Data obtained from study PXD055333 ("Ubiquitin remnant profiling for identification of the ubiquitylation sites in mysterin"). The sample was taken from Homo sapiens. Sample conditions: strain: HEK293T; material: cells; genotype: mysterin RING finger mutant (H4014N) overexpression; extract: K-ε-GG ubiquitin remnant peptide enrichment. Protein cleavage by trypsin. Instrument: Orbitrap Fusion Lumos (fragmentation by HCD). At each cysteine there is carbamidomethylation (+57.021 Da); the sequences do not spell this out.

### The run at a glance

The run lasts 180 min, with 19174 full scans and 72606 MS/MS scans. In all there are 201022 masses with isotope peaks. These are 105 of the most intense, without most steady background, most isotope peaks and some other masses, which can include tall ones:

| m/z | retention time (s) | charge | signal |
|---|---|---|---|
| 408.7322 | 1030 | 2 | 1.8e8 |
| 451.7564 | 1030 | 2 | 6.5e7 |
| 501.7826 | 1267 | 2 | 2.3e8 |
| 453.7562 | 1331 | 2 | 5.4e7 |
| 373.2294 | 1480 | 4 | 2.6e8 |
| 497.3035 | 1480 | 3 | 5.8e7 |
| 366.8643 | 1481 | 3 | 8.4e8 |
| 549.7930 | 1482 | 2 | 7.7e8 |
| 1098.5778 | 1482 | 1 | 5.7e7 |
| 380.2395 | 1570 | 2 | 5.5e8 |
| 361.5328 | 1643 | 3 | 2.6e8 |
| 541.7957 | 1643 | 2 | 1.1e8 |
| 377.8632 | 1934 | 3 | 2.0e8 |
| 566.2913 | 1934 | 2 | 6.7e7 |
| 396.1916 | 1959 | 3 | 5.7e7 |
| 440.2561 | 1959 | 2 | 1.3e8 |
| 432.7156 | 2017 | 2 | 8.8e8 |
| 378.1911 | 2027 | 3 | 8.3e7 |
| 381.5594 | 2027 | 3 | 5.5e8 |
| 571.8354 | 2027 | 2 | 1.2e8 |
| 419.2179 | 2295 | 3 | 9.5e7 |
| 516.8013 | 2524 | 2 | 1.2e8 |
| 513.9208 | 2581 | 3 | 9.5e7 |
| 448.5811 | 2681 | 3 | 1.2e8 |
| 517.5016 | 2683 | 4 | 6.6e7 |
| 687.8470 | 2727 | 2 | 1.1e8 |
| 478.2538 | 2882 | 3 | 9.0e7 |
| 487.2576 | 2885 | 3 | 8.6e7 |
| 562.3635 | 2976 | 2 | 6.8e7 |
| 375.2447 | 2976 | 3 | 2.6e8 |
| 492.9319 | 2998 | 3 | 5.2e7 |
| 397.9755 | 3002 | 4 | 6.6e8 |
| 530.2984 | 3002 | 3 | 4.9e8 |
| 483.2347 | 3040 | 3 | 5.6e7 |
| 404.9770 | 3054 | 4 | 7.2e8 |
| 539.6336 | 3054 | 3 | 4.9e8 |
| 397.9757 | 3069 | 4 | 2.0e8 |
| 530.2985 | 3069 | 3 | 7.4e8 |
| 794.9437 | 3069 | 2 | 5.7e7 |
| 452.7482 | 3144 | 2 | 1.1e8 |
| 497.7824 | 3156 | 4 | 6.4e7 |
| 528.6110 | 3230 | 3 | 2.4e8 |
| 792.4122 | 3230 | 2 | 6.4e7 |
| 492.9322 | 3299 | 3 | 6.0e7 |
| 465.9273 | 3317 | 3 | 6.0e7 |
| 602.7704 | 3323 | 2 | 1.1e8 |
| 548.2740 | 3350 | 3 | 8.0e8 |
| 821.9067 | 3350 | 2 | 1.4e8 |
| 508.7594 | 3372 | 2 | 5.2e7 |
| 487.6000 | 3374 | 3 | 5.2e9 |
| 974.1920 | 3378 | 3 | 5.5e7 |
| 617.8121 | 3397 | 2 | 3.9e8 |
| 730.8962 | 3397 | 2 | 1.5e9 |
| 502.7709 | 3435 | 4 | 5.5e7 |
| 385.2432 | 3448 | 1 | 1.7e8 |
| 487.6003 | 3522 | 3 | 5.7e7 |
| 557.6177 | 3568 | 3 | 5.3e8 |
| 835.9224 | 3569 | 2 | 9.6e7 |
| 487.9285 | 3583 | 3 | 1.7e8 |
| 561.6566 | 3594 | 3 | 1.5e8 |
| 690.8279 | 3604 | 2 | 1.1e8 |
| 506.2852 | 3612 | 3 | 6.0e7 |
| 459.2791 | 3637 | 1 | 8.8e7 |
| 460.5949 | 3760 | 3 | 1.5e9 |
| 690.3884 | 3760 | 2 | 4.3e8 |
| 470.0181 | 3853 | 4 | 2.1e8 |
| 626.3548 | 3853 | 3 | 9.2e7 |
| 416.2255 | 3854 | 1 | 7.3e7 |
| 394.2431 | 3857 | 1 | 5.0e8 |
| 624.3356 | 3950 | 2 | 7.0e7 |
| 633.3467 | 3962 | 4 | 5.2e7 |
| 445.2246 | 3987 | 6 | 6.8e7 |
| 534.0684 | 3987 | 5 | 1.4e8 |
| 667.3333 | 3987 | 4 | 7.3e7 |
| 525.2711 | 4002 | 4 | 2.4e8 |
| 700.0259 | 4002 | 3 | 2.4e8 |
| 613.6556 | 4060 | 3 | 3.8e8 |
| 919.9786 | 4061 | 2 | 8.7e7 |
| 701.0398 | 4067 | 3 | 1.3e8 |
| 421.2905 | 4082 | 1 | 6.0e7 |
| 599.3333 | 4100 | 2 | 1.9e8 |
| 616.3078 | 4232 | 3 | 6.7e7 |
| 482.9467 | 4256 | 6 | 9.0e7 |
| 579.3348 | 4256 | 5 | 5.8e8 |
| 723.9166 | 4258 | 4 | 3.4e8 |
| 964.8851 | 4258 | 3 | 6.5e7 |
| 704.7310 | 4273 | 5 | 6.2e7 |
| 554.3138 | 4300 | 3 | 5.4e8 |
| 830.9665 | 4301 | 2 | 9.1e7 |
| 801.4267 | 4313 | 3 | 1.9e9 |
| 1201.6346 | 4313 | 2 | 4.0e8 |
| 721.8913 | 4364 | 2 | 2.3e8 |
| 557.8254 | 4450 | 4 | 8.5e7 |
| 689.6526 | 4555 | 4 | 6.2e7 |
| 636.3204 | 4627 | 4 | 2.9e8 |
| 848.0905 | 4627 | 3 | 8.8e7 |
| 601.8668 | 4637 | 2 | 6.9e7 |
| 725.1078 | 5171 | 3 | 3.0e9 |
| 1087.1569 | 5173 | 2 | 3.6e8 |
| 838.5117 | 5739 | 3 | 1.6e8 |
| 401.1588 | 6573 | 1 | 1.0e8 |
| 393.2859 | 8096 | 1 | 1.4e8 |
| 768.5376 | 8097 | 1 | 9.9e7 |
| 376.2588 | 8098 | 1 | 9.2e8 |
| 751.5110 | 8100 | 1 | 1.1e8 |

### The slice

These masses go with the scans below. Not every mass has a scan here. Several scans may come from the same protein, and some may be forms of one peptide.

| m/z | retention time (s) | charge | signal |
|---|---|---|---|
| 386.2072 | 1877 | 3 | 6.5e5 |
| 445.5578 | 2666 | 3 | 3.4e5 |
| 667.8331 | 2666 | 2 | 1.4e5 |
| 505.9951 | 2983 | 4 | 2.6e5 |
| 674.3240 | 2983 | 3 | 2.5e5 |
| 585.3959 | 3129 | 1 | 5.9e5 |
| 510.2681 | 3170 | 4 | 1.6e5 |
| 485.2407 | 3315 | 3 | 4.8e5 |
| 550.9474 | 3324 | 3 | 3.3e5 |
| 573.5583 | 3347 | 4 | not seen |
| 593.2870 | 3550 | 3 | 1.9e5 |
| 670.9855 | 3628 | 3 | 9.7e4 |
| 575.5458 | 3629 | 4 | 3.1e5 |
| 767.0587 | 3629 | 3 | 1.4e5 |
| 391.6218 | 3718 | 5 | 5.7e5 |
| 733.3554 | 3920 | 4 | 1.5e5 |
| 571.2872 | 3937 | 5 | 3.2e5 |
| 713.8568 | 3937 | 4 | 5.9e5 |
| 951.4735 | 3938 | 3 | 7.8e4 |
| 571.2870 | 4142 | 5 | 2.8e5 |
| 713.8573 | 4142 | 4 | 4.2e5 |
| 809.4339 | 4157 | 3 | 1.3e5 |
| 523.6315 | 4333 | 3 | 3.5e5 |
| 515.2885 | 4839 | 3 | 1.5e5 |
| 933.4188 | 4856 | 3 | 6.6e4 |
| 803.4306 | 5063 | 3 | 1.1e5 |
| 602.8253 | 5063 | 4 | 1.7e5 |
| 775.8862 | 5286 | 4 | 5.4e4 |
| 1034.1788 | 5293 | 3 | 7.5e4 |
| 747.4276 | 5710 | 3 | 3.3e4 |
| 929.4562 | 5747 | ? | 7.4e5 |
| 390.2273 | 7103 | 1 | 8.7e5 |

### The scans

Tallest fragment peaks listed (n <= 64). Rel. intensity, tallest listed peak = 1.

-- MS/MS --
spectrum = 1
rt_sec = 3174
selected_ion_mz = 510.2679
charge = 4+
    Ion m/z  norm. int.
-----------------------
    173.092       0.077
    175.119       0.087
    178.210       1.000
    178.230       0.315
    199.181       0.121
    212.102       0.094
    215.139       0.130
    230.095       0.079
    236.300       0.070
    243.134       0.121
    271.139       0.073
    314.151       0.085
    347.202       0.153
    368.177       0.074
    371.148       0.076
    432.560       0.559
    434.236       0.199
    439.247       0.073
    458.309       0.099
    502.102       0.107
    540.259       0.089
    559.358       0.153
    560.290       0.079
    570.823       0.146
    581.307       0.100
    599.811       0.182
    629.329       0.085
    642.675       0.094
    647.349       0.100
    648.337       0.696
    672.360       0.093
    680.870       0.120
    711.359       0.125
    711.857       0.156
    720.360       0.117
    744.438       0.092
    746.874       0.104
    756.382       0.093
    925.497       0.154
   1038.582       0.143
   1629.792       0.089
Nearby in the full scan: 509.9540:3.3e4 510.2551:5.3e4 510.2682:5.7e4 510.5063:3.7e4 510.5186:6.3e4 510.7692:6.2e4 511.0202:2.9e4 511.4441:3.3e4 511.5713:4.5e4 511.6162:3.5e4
Sequence: IETALAGSPCLGHNK(gg)LSR (probable)
Protein: Unconventional myosin-XIX (MYO19, Q96H55)
Fragment annotation:
175.119: y1
925.497: y7
1038.582: y8
599.811: y9²⁺
648.337: y10²⁺
432.560: y10³⁺
720.360: y12²⁺
243.134: b2
711.857: y12-NH3²⁺
746.874: y13-H2O²⁺
215.139: a2

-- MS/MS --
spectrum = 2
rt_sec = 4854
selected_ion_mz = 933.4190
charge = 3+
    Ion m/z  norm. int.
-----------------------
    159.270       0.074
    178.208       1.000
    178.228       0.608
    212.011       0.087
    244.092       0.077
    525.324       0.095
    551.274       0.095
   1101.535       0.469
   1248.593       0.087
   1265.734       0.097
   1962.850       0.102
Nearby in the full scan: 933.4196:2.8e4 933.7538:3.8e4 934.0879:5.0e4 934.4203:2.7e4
Sequence: CSEEDLK(gg)AIQDM(ox)FPNMDQEVIR (uncertain)
Protein: Toll-interacting protein (TOLLIP, Q9H0E2), if the peptide is right
Fragment annotation:
1101.535: y9
551.274: y9²⁺
1248.593: y10

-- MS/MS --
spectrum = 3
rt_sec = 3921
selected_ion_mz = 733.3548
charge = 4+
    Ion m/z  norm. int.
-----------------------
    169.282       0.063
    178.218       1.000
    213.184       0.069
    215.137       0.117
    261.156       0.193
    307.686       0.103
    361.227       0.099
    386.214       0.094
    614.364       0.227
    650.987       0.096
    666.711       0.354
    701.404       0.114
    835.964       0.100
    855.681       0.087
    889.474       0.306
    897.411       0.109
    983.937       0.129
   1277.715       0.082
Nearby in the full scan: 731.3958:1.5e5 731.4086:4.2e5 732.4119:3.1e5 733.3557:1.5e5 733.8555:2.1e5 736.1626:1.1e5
Sequence: ELDGVEEK(gg)HFSQAPCSLSTSPLQTR (uncertain)
Protein: Unconventional myosin-XIX (MYO19, Q96H55), if the peptide is right
Fragment annotation:
614.364: y5
307.686: y5²⁺
701.404: y6
889.474: y8
386.214: y3-H2O
215.137: a2

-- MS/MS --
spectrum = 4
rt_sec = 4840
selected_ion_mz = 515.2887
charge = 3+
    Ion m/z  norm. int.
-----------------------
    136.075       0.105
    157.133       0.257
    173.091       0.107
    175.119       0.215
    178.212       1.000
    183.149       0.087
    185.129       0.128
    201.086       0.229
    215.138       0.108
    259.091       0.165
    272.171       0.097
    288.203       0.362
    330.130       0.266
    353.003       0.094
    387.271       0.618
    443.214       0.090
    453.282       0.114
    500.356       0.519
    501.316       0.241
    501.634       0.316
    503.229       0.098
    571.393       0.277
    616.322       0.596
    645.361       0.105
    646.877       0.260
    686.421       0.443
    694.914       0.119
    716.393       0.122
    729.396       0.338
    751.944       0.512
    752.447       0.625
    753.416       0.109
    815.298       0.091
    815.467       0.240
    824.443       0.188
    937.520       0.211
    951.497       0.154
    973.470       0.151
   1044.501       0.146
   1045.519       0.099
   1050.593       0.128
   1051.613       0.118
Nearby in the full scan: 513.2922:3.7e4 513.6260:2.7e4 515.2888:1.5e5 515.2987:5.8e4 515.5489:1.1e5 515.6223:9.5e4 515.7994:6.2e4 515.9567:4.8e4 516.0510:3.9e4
Sequence: K(gg)MELLEDALVLR (secure)
Protein: Synaptosomal-associated protein 47 (SNAP47, Q5SQN1)
Fragment annotation:
175.119: y1
288.203: y2
387.271: y3
500.356: y4
571.393: y5
686.421: y6
815.467: y7
503.229: b3
729.396: b5
973.470: b7
1044.501: b8

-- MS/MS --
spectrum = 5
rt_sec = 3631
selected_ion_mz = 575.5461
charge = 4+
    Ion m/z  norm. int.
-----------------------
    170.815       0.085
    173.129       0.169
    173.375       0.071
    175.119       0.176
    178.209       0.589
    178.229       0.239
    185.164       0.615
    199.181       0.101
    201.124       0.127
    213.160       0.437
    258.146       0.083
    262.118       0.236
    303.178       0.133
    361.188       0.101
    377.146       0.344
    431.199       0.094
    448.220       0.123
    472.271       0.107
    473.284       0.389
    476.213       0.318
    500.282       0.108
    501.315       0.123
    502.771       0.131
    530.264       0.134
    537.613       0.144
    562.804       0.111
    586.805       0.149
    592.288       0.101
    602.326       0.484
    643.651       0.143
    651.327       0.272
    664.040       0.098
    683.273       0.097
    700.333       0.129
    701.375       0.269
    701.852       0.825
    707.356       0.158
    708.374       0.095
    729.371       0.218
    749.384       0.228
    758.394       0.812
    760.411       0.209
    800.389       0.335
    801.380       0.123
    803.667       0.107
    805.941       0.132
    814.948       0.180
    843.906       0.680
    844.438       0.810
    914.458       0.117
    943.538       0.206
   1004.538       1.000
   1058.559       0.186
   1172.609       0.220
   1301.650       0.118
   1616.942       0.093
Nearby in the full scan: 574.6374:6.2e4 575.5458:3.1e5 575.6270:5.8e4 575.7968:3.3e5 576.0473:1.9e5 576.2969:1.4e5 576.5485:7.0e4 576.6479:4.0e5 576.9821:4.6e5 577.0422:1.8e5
Sequence: ISGLK(gg)SGEGSQHPFGAMNIVR (secure)
Protein: Protein Hikeshi (HIKESHI, Q53FT3)
Fragment annotation:
175.119: y1
501.315: y4
760.411: y7
1004.538: y9
502.771: y9²⁺
707.356: y13²⁺
800.389: y15²⁺
843.906: y16²⁺
643.651: y17³⁺
729.371: y20³⁺
201.124: b2
258.146: b3
173.129: a2
500.282: SGLK(gg) internal

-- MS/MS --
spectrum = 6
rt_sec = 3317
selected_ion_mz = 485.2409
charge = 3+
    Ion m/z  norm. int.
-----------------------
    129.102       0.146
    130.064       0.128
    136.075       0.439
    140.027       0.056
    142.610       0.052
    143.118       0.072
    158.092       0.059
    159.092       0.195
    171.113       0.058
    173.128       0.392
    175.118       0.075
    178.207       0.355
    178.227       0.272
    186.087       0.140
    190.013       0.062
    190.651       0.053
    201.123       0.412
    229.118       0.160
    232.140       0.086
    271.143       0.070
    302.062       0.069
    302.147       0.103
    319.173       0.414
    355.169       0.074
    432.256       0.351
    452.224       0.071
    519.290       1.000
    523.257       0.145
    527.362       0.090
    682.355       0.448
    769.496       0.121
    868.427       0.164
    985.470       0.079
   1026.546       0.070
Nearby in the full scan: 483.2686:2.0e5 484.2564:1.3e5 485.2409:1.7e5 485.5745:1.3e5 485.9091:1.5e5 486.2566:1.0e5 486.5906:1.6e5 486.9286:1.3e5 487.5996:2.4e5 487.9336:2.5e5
Sequence: VEDK(gg)WYSLSGR (secure)
Protein: Toll-interacting protein (TOLLIP, Q9H0E2)
Fragment annotation:
175.118: y1
232.140: y2
319.173: y3
432.256: y4
519.290: y5
682.355: y6
868.427: y7
229.118: b2
158.092: y1-NH3
302.147: y3-NH3
201.123: a2
136.075: imm(Y)
159.092: imm(W)

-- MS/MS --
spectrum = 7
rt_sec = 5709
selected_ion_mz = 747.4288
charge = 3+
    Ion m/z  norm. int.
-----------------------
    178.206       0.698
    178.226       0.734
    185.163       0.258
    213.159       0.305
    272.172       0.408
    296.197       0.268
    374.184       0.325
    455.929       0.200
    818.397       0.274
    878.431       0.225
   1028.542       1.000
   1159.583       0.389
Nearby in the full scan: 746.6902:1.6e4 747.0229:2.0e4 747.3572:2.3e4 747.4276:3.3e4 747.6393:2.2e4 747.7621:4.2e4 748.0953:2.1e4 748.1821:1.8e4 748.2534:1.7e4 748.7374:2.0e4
Sequence: VLLSLLSIK(gg)MPITDADQIR (uncertain)
Protein: DDB1- and CUL4-associated factor 1 (DCAF1, Q9Y4B6), if the peptide is right
Fragment annotation:
818.397: y7
1028.542: y9
1159.583: y10
213.159: b2
185.163: a2
374.184: K(gg)M internal

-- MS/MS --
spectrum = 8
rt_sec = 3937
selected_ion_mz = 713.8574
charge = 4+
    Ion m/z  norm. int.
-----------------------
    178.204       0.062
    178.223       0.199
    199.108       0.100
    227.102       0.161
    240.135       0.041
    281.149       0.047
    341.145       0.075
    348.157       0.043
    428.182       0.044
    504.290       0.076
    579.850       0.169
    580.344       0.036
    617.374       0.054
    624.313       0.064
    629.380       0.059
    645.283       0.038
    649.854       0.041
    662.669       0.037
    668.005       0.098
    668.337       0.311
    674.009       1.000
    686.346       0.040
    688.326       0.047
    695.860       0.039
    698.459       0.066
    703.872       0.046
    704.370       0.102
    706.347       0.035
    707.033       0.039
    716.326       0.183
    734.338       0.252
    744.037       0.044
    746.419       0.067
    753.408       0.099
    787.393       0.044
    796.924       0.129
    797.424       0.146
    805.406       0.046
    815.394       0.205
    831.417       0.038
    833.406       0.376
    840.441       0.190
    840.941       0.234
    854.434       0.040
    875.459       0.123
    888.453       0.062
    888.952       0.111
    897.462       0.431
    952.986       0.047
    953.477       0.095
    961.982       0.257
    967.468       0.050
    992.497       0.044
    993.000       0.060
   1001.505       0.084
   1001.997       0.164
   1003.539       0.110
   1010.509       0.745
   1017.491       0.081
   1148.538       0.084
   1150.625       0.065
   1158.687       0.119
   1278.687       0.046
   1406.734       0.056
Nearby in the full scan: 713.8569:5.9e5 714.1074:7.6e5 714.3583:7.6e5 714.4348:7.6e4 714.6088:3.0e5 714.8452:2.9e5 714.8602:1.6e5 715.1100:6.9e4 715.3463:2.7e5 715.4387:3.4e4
Sequence: EKEEFAVPENSSVQQFKEEISK(gg)R (secure)
Protein: Ubiquilin-1 (UBQLN1, Q9UMX0)
Fragment annotation:
504.290: y3
617.374: y4
746.419: y5
875.459: y6
1150.625: y8
1278.687: y9
1406.734: y10
703.872: y10²⁺
753.408: y11²⁺
796.924: y12²⁺
840.441: y13²⁺
897.462: y14²⁺
961.982: y15²⁺
1010.509: y16²⁺
674.009: y16³⁺
707.033: y17³⁺
734.338: b6
833.406: b7
888.453: y14-H2O²⁺
888.952: y14-NH3²⁺
952.986: y15-H2O²⁺
953.477: y15-NH3²⁺
1001.505: y16-H2O²⁺
1001.997: y16-NH3²⁺
240.135: b2-H2O
645.283: b5-H2O
716.326: b6-H2O
815.394: b7-H2O
706.347: a6
805.406: a7
199.108: PE-CO internal
227.102: PE internal
341.145: PEN internal
348.157: EFA internal
797.424: y12²⁺ 13C
840.941: y13²⁺ 13C

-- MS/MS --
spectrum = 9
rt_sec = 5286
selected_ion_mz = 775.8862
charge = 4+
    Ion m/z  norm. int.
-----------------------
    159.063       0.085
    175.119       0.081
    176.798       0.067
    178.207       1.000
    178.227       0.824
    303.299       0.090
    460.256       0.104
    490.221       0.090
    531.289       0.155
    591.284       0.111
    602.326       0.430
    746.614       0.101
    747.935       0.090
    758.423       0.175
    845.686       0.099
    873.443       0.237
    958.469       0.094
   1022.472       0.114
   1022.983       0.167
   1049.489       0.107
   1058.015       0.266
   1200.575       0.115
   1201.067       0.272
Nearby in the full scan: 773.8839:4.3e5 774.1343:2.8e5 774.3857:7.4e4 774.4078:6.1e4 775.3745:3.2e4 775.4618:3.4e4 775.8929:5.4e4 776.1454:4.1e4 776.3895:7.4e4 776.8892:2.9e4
Sequence: MK(gg)GLALEAESELERQDEALDGVAAAVDR (probable)
Protein: Synaptosomal-associated protein 47 (SNAP47, Q5SQN1)
Fragment annotation:
175.119: y1
460.256: y4
531.289: y5
602.326: y6
758.423: y8
873.443: y9
1022.472: b17²⁺
1058.015: b18²⁺
1200.575: b21²⁺
1049.489: b18-NH3²⁺
1201.067: b21²⁺ 13C

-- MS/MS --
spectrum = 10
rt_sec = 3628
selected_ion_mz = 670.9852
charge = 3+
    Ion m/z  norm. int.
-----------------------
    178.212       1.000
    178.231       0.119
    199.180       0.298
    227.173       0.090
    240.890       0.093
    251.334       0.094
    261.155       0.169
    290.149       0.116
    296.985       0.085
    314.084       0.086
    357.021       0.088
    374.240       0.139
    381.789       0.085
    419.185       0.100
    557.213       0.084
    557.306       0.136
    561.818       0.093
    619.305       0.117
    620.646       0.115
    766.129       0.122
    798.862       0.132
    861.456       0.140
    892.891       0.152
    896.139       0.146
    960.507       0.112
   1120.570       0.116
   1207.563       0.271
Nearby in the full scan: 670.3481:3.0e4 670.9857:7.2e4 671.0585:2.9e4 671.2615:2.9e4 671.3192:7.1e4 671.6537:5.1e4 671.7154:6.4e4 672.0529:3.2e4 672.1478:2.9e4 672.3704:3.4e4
Sequence: ILGMTCQSCVK(gg)SIEDR (secure)
Protein: Copper-transporting ATPase 2 (ATP7B, P35670)
Fragment annotation:
290.149: y2
419.185: y3
619.305: y5
861.456: y6
960.507: y7
1207.563: y9
798.862: y12²⁺
892.891: y14²⁺
227.173: b2
199.180: a2

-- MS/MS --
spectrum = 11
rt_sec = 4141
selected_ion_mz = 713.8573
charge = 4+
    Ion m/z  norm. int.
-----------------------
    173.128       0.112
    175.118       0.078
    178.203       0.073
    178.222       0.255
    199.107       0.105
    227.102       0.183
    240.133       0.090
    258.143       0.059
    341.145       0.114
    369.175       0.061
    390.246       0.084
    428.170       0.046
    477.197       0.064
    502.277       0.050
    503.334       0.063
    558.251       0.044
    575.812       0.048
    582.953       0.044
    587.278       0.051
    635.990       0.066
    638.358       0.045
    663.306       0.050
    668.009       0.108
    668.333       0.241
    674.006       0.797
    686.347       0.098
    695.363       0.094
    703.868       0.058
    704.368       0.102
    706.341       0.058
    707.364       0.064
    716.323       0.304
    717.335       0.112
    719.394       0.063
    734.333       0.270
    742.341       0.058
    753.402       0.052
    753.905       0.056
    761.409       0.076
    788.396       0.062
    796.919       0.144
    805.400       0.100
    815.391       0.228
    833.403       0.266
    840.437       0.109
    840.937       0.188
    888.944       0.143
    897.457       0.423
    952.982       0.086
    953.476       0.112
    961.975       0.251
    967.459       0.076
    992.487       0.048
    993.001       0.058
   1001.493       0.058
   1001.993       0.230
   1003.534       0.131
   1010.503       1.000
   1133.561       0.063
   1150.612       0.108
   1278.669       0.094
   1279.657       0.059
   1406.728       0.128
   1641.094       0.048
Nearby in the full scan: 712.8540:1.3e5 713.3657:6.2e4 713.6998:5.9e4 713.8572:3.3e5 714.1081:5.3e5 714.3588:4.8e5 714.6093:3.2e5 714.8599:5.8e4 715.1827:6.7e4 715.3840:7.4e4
The same precursor as scan 8, but 3 min later. A modification may sit on another residue here, which would move the fragments between the two sites. Shared peaks include that scan's y10²⁺, y11²⁺, y12²⁺, y13²⁺, y14²⁺, y15²⁺, y16²⁺ and y16³⁺.
Sequence: EKEEFAVPENSSVQQFK(gg)EEISKR (secure)
Protein: Ubiquilin-1 (UBQLN1, Q9UMX0)
Fragment annotation:
175.118: y1
390.246: y3
503.334: y4
761.409: y6
1003.534: y7
502.277: y7²⁺
1150.612: y8
575.812: y8²⁺
1278.669: y9
1406.728: y10
703.868: y10²⁺
753.402: y11²⁺
796.919: y12²⁺
840.437: y13²⁺
897.457: y14²⁺
961.975: y15²⁺
1010.503: y16²⁺
674.006: y16³⁺
258.143: b2
663.306: b5
734.333: b6
833.403: b7
587.278: b10²⁺
695.363: y10-NH3²⁺
788.396: y12-NH3²⁺
888.944: y14-NH3²⁺
952.982: y15-H2O²⁺
953.476: y15-NH3²⁺
1001.493: y16-H2O²⁺
1001.993: y16-NH3²⁺
240.133: b2-H2O
369.175: b3-H2O
716.323: b6-H2O
815.391: b7-H2O
706.341: a6
805.400: a7
199.107: PE-CO internal
227.102: PE internal
341.145: PEN internal
477.197: EEFA internal
753.905: y11²⁺ 13C
840.937: y13²⁺ 13C

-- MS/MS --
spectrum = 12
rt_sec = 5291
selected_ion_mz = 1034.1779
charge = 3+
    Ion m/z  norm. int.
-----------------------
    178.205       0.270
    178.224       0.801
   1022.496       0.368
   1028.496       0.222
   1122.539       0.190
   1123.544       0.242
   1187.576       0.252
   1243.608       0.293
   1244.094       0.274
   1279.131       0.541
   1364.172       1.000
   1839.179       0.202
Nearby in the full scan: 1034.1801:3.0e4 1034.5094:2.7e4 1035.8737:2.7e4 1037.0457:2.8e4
Sequence: MK(gg)GLALEAESELERQDEALDGVAAAVDR (uncertain)
Protein: Synaptosomal-associated protein 47 (SNAP47, Q5SQN1), if the peptide is right
Fragment annotation:
1122.539: y21²⁺
1243.608: y23²⁺
1279.131: y24²⁺
1364.172: y26²⁺
1022.496: b17²⁺
1028.496: prec-NH3³⁺

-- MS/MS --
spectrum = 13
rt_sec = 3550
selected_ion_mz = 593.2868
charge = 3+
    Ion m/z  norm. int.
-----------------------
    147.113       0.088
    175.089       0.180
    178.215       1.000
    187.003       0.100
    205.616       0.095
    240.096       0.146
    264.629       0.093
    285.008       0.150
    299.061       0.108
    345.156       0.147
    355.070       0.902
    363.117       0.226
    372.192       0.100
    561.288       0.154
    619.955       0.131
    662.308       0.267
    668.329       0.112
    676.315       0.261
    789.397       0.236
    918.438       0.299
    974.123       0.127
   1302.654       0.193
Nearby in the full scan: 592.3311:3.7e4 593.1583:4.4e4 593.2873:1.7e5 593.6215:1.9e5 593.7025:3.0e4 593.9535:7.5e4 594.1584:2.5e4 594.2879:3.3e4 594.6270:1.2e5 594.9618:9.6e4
Sequence: MACLAAK(gg)ELDGVEEK (secure)
Protein: Unconventional myosin-XIX (MYO19, Q96H55)
Fragment annotation:
147.113: y1
561.288: y5
676.315: y6
789.397: y7
918.438: y8
1302.654: y11
363.117: b3
175.089: a2

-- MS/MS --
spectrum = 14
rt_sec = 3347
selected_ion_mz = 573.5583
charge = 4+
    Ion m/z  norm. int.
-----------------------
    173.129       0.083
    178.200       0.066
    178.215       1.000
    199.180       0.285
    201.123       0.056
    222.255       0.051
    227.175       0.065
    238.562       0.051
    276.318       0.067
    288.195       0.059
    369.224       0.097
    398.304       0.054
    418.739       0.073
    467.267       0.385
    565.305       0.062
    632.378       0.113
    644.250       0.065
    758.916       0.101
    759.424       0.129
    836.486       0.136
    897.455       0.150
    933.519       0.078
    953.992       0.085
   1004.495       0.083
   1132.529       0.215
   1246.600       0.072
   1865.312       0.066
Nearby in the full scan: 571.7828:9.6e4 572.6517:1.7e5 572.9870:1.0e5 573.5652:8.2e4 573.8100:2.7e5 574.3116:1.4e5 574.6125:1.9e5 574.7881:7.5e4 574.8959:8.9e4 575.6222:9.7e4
Sequence: IIASLADRPYEEPPQK(gg)PPR (probable)
Protein: Ankyrin repeat and SAM domain-containing protein 1A (ANKS1A, Q92625)
Fragment annotation:
369.224: y3
418.739: y6²⁺
933.519: y7
467.267: y7²⁺
897.455: y14²⁺
953.992: y15²⁺
227.175: b2
199.180: a2
565.305: PPQK(gg) internal

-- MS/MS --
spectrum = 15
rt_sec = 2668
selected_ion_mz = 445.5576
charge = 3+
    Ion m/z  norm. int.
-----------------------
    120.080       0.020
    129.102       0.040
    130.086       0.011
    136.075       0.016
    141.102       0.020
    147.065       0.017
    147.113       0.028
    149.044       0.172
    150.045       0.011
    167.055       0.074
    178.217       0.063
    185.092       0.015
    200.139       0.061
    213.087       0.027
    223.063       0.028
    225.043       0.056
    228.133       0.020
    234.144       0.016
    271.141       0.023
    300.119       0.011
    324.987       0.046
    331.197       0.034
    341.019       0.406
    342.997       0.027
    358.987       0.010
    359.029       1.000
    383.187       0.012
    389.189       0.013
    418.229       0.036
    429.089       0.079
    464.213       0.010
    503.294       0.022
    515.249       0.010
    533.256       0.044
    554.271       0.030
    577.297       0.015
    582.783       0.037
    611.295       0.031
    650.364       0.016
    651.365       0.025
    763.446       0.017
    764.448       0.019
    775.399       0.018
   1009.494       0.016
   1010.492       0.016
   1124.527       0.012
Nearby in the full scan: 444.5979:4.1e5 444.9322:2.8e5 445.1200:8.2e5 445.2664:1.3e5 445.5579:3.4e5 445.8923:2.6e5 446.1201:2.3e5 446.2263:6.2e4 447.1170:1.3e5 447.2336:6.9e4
Sequence: LPDSFK(gg)DSPSK (probable)
Protein: Stomatin (STOM, P27105)
Fragment annotation:
147.113: y1
234.144: y2
331.197: y3
418.229: y4
533.256: y5
775.399: y6
1009.494: y8
1124.527: y9
611.295: y10²⁺
129.102: y1-H2O
130.086: y1-NH3
515.249: y5-H2O
120.080: imm(F)
1010.492: y8 13C

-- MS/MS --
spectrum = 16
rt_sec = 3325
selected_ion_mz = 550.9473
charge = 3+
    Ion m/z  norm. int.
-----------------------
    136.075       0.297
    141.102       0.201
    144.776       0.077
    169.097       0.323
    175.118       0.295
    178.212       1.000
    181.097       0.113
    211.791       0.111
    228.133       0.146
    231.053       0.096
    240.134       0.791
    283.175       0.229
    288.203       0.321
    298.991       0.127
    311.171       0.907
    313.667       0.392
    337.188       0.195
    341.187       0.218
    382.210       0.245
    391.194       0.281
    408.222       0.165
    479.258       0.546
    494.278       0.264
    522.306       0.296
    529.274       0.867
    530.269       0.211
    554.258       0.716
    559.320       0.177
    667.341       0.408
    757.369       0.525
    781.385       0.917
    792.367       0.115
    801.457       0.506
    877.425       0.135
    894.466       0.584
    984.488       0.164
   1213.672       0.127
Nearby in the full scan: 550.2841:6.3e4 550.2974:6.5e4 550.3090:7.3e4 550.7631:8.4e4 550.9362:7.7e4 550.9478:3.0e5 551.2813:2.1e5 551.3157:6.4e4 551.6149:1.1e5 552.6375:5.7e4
Sequence: K(gg)TGQPMINLYTDR (secure)
Protein: RNA-binding protein FUS (FUS, P35637)
Fragment annotation:
175.118: y1
391.194: y3
554.258: y4
667.341: y5
781.385: y6
894.466: y7
529.274: b4
313.667: b5²⁺
757.369: b6
984.488: b8
228.133: IN internal
136.075: imm(Y)

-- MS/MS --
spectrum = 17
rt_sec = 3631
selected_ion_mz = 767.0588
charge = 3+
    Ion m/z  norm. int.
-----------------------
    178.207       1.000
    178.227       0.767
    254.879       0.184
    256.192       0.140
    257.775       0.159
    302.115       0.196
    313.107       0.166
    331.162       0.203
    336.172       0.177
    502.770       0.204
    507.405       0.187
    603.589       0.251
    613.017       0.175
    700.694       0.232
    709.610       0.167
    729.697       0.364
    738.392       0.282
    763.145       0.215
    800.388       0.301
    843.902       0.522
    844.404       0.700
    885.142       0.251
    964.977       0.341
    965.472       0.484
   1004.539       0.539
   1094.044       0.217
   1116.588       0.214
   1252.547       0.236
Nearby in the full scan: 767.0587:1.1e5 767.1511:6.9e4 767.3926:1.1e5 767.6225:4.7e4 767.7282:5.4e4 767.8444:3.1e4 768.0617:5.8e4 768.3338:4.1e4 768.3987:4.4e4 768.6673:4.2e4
The same neutral mass as scan 5, in a different charge state and at about the same time. Recurring here: scan 5's y9, y9²⁺, y15²⁺ and y16²⁺.
Sequence: ISGLK(gg)SGEGSQHPFGAMNIVR (uncertain)
Protein: Protein Hikeshi (HIKESHI, Q53FT3), if the peptide is right
Fragment annotation:
1004.539: y9
502.770: y9²⁺
800.388: y15²⁺
843.902: y16²⁺
964.977: y17²⁺
844.404: y16²⁺ 13C
965.472: y17²⁺ 13C

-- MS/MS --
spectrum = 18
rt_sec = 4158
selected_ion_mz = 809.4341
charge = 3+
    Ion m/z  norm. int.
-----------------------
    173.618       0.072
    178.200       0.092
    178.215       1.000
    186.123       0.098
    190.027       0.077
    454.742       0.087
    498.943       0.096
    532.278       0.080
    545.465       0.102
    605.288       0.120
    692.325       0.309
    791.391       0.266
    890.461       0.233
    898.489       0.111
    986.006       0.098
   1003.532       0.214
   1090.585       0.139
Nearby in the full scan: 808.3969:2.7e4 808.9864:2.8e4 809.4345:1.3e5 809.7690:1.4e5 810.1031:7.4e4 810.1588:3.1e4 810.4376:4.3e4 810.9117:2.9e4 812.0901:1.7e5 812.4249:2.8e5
Sequence: NVK(gg)SLIEPVNQSIVVSGESGAGK (probable)
Protein: Unconventional myosin-XIX (MYO19, Q96H55)
Fragment annotation:
605.288: y7
692.325: y8
791.391: y9
890.461: y10
1003.532: y11
1090.585: y12
986.006: y20²⁺
898.489: b7
186.123: a2

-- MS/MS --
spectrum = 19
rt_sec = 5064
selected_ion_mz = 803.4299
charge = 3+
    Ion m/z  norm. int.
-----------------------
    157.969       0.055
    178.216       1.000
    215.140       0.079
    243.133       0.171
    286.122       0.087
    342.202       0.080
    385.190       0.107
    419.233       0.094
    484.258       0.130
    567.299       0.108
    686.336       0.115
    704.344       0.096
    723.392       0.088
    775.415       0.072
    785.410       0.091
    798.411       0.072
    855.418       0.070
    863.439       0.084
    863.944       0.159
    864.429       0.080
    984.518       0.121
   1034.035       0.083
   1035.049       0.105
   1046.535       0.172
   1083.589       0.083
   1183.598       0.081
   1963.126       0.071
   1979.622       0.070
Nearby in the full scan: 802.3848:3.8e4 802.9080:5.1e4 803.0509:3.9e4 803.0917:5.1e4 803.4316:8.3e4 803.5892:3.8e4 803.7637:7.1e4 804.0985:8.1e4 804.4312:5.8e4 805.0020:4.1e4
Sequence: LEVVK(gg)MLLNAHPNLLSCNTK (probable)
Protein: Ankyrin repeat and SAM domain-containing protein 1A (ANKS1A, Q92625)
Fragment annotation:
1046.535: y9
1183.598: y10
863.439: y15²⁺
984.518: y16²⁺
1034.035: y17²⁺
1083.589: y18²⁺
243.133: b2
342.202: b3
704.344: y6-H2O
215.140: a2
863.944: y15²⁺ 13C

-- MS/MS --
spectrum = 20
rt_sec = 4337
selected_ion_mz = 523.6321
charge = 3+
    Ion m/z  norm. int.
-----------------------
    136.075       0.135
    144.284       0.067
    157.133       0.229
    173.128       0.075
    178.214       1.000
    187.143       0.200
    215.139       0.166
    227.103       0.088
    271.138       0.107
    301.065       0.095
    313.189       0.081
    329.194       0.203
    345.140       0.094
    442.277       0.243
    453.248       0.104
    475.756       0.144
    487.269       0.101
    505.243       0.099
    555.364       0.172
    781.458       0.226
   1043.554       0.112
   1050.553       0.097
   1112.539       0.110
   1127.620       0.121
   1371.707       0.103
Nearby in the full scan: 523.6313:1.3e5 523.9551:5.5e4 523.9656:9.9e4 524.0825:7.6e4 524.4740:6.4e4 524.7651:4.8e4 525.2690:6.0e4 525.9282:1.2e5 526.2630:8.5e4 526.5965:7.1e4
Sequence: ALVK(gg)FDPEIIGPR (probable)
Protein: Copper-transporting ATPase 2 (ATP7B, P35670)
Fragment annotation:
329.194: y3
442.277: y4
555.364: y5
781.458: y7
1043.554: y9
1127.620: b9
157.133: a2
505.243: K(gg)FD internal

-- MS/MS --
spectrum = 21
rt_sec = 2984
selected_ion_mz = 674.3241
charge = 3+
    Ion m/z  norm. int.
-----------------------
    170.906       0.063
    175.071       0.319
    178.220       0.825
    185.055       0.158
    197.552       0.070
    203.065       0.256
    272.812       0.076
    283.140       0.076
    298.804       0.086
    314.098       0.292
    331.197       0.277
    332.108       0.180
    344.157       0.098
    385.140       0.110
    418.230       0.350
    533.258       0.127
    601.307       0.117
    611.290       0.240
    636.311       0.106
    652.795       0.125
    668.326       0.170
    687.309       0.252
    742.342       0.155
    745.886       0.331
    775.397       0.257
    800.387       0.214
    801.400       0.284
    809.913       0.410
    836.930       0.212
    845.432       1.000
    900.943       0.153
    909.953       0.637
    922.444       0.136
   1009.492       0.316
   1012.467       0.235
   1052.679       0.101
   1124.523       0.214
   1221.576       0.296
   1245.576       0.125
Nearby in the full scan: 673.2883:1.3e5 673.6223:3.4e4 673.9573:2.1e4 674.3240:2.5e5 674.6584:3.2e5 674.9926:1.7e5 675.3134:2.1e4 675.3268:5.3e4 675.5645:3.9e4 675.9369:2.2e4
Compared with scan 15, this peptide measures about 686.30 Da heavier. Recurring here: scan 15's y3, y4, y5, y6, y8, y9 and y10²⁺.
Sequence: DSEAQRLPDSFK(gg)DSPSK (secure)
Protein: Stomatin (STOM, P27105)
Fragment annotation:
331.197: y3
418.230: y4
533.258: y5
775.397: y6
1009.492: y8
1124.523: y9
1221.576: y10
611.290: y10²⁺
745.886: y12²⁺
809.913: y13²⁺
845.432: y14²⁺
909.953: y15²⁺
203.065: b2
332.108: b3
687.309: b6
344.157: b6²⁺
800.387: b7
1012.467: b9
801.400: y13-NH3²⁺
836.930: y14-NH3²⁺
900.943: y15-H2O²⁺
185.055: b2-H2O
314.098: b3-H2O
385.140: b4-H2O
175.071: a2
668.326: prec-H2O³⁺

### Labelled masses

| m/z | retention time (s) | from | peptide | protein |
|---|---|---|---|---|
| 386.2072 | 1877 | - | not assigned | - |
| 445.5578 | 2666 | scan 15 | LPDSFK(gg)DSPSK | STOM |
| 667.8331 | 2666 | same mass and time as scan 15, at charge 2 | LPDSFK(gg)DSPSK | STOM |
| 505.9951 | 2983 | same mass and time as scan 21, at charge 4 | DSEAQRLPDSFK(gg)DSPSK | STOM |
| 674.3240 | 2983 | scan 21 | DSEAQRLPDSFK(gg)DSPSK | STOM |
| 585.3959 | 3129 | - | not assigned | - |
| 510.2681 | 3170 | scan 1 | IETALAGSPCLGHNK(gg)LSR | MYO19 |
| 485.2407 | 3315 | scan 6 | VEDK(gg)WYSLSGR | TOLLIP |
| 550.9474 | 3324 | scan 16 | K(gg)TGQPMINLYTDR | FUS |
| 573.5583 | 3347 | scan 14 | IIASLADRPYEEPPQK(gg)PPR | ANKS1A |
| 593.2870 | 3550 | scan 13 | MACLAAK(gg)ELDGVEEK | MYO19 |
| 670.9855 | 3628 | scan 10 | ILGMTCQSCVK(gg)SIEDR | ATP7B |
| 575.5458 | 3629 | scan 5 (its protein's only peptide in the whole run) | ISGLK(gg)SGEGSQHPFGAMNIVR | HIKESHI (rests on one peptide) |
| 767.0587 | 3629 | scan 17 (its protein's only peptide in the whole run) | ISGLK(gg)SGEGSQHPFGAMNIVR (uncertain) | HIKESHI, if the peptide is right (rests on one peptide) |
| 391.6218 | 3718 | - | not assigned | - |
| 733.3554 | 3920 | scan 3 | ELDGVEEK(gg)HFSQAPCSLSTSPLQTR (uncertain) | MYO19, if the peptide is right |
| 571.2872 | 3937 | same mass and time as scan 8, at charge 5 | EKEEFAVPENSSVQQFKEEISK(gg)R | UBQLN1 |
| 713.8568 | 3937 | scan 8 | EKEEFAVPENSSVQQFKEEISK(gg)R | UBQLN1 |
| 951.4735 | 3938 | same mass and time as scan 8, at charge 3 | EKEEFAVPENSSVQQFKEEISK(gg)R | UBQLN1 |
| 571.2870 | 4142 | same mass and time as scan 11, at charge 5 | EKEEFAVPENSSVQQFK(gg)EEISKR | UBQLN1 |
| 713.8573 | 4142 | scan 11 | EKEEFAVPENSSVQQFK(gg)EEISKR | UBQLN1 |
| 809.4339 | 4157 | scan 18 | NVK(gg)SLIEPVNQSIVVSGESGAGK | MYO19 |
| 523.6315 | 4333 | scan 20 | ALVK(gg)FDPEIIGPR | ATP7B |
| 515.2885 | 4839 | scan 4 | K(gg)MELLEDALVLR | SNAP47 |
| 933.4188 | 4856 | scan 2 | CSEEDLK(gg)AIQDM(ox)FPNMDQEVIR (uncertain) | TOLLIP, if the peptide is right |
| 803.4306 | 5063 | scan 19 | LEVVK(gg)MLLNAHPNLLSCNTK | ANKS1A |
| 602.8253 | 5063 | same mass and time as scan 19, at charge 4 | LEVVK(gg)MLLNAHPNLLSCNTK | ANKS1A |
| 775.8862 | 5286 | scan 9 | MK(gg)GLALEAESELERQDEALDGVAAAVDR | SNAP47 |
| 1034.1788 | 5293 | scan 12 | MK(gg)GLALEAESELERQDEALDGVAAAVDR (uncertain) | SNAP47, if the peptide is right |
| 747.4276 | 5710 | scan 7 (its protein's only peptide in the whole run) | VLLSLLSIK(gg)MPITDADQIR (uncertain) | DCAF1, if the peptide is right (rests on one peptide) |
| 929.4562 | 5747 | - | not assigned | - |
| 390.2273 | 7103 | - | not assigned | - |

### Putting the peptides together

- Scans 1, 13 and 18: 3 peptides of Unconventional myosin-XIX (MYO19, Q96H55). These scans cover residues 116-138, 506-523 and 824-838 of its 970 residues. Scan 3 may belong here too.
- Scans 4 and 9: 2 peptides of Synaptosomal-associated protein 47 (SNAP47, Q5SQN1). These scans cover residues 346-357 and 421-448 of its 464 residues. Scan 12 may belong here too.
- Scans 10 and 20: 2 peptides of Copper-transporting ATPase 2 (ATP7B, P35670). These scans cover residues 64-79 and 604-616 of its 1465 residues.
- Scans 14 and 19: 2 peptides of Ankyrin repeat and SAM domain-containing protein 1A (ANKS1A, Q92625). These scans cover residues 195-214 and 825-843 of its 1134 residues.
- Scans 15 and 21: 2 peptides of Stomatin (STOM, P27105). These scans cover residues 9-25 of its 288 residues.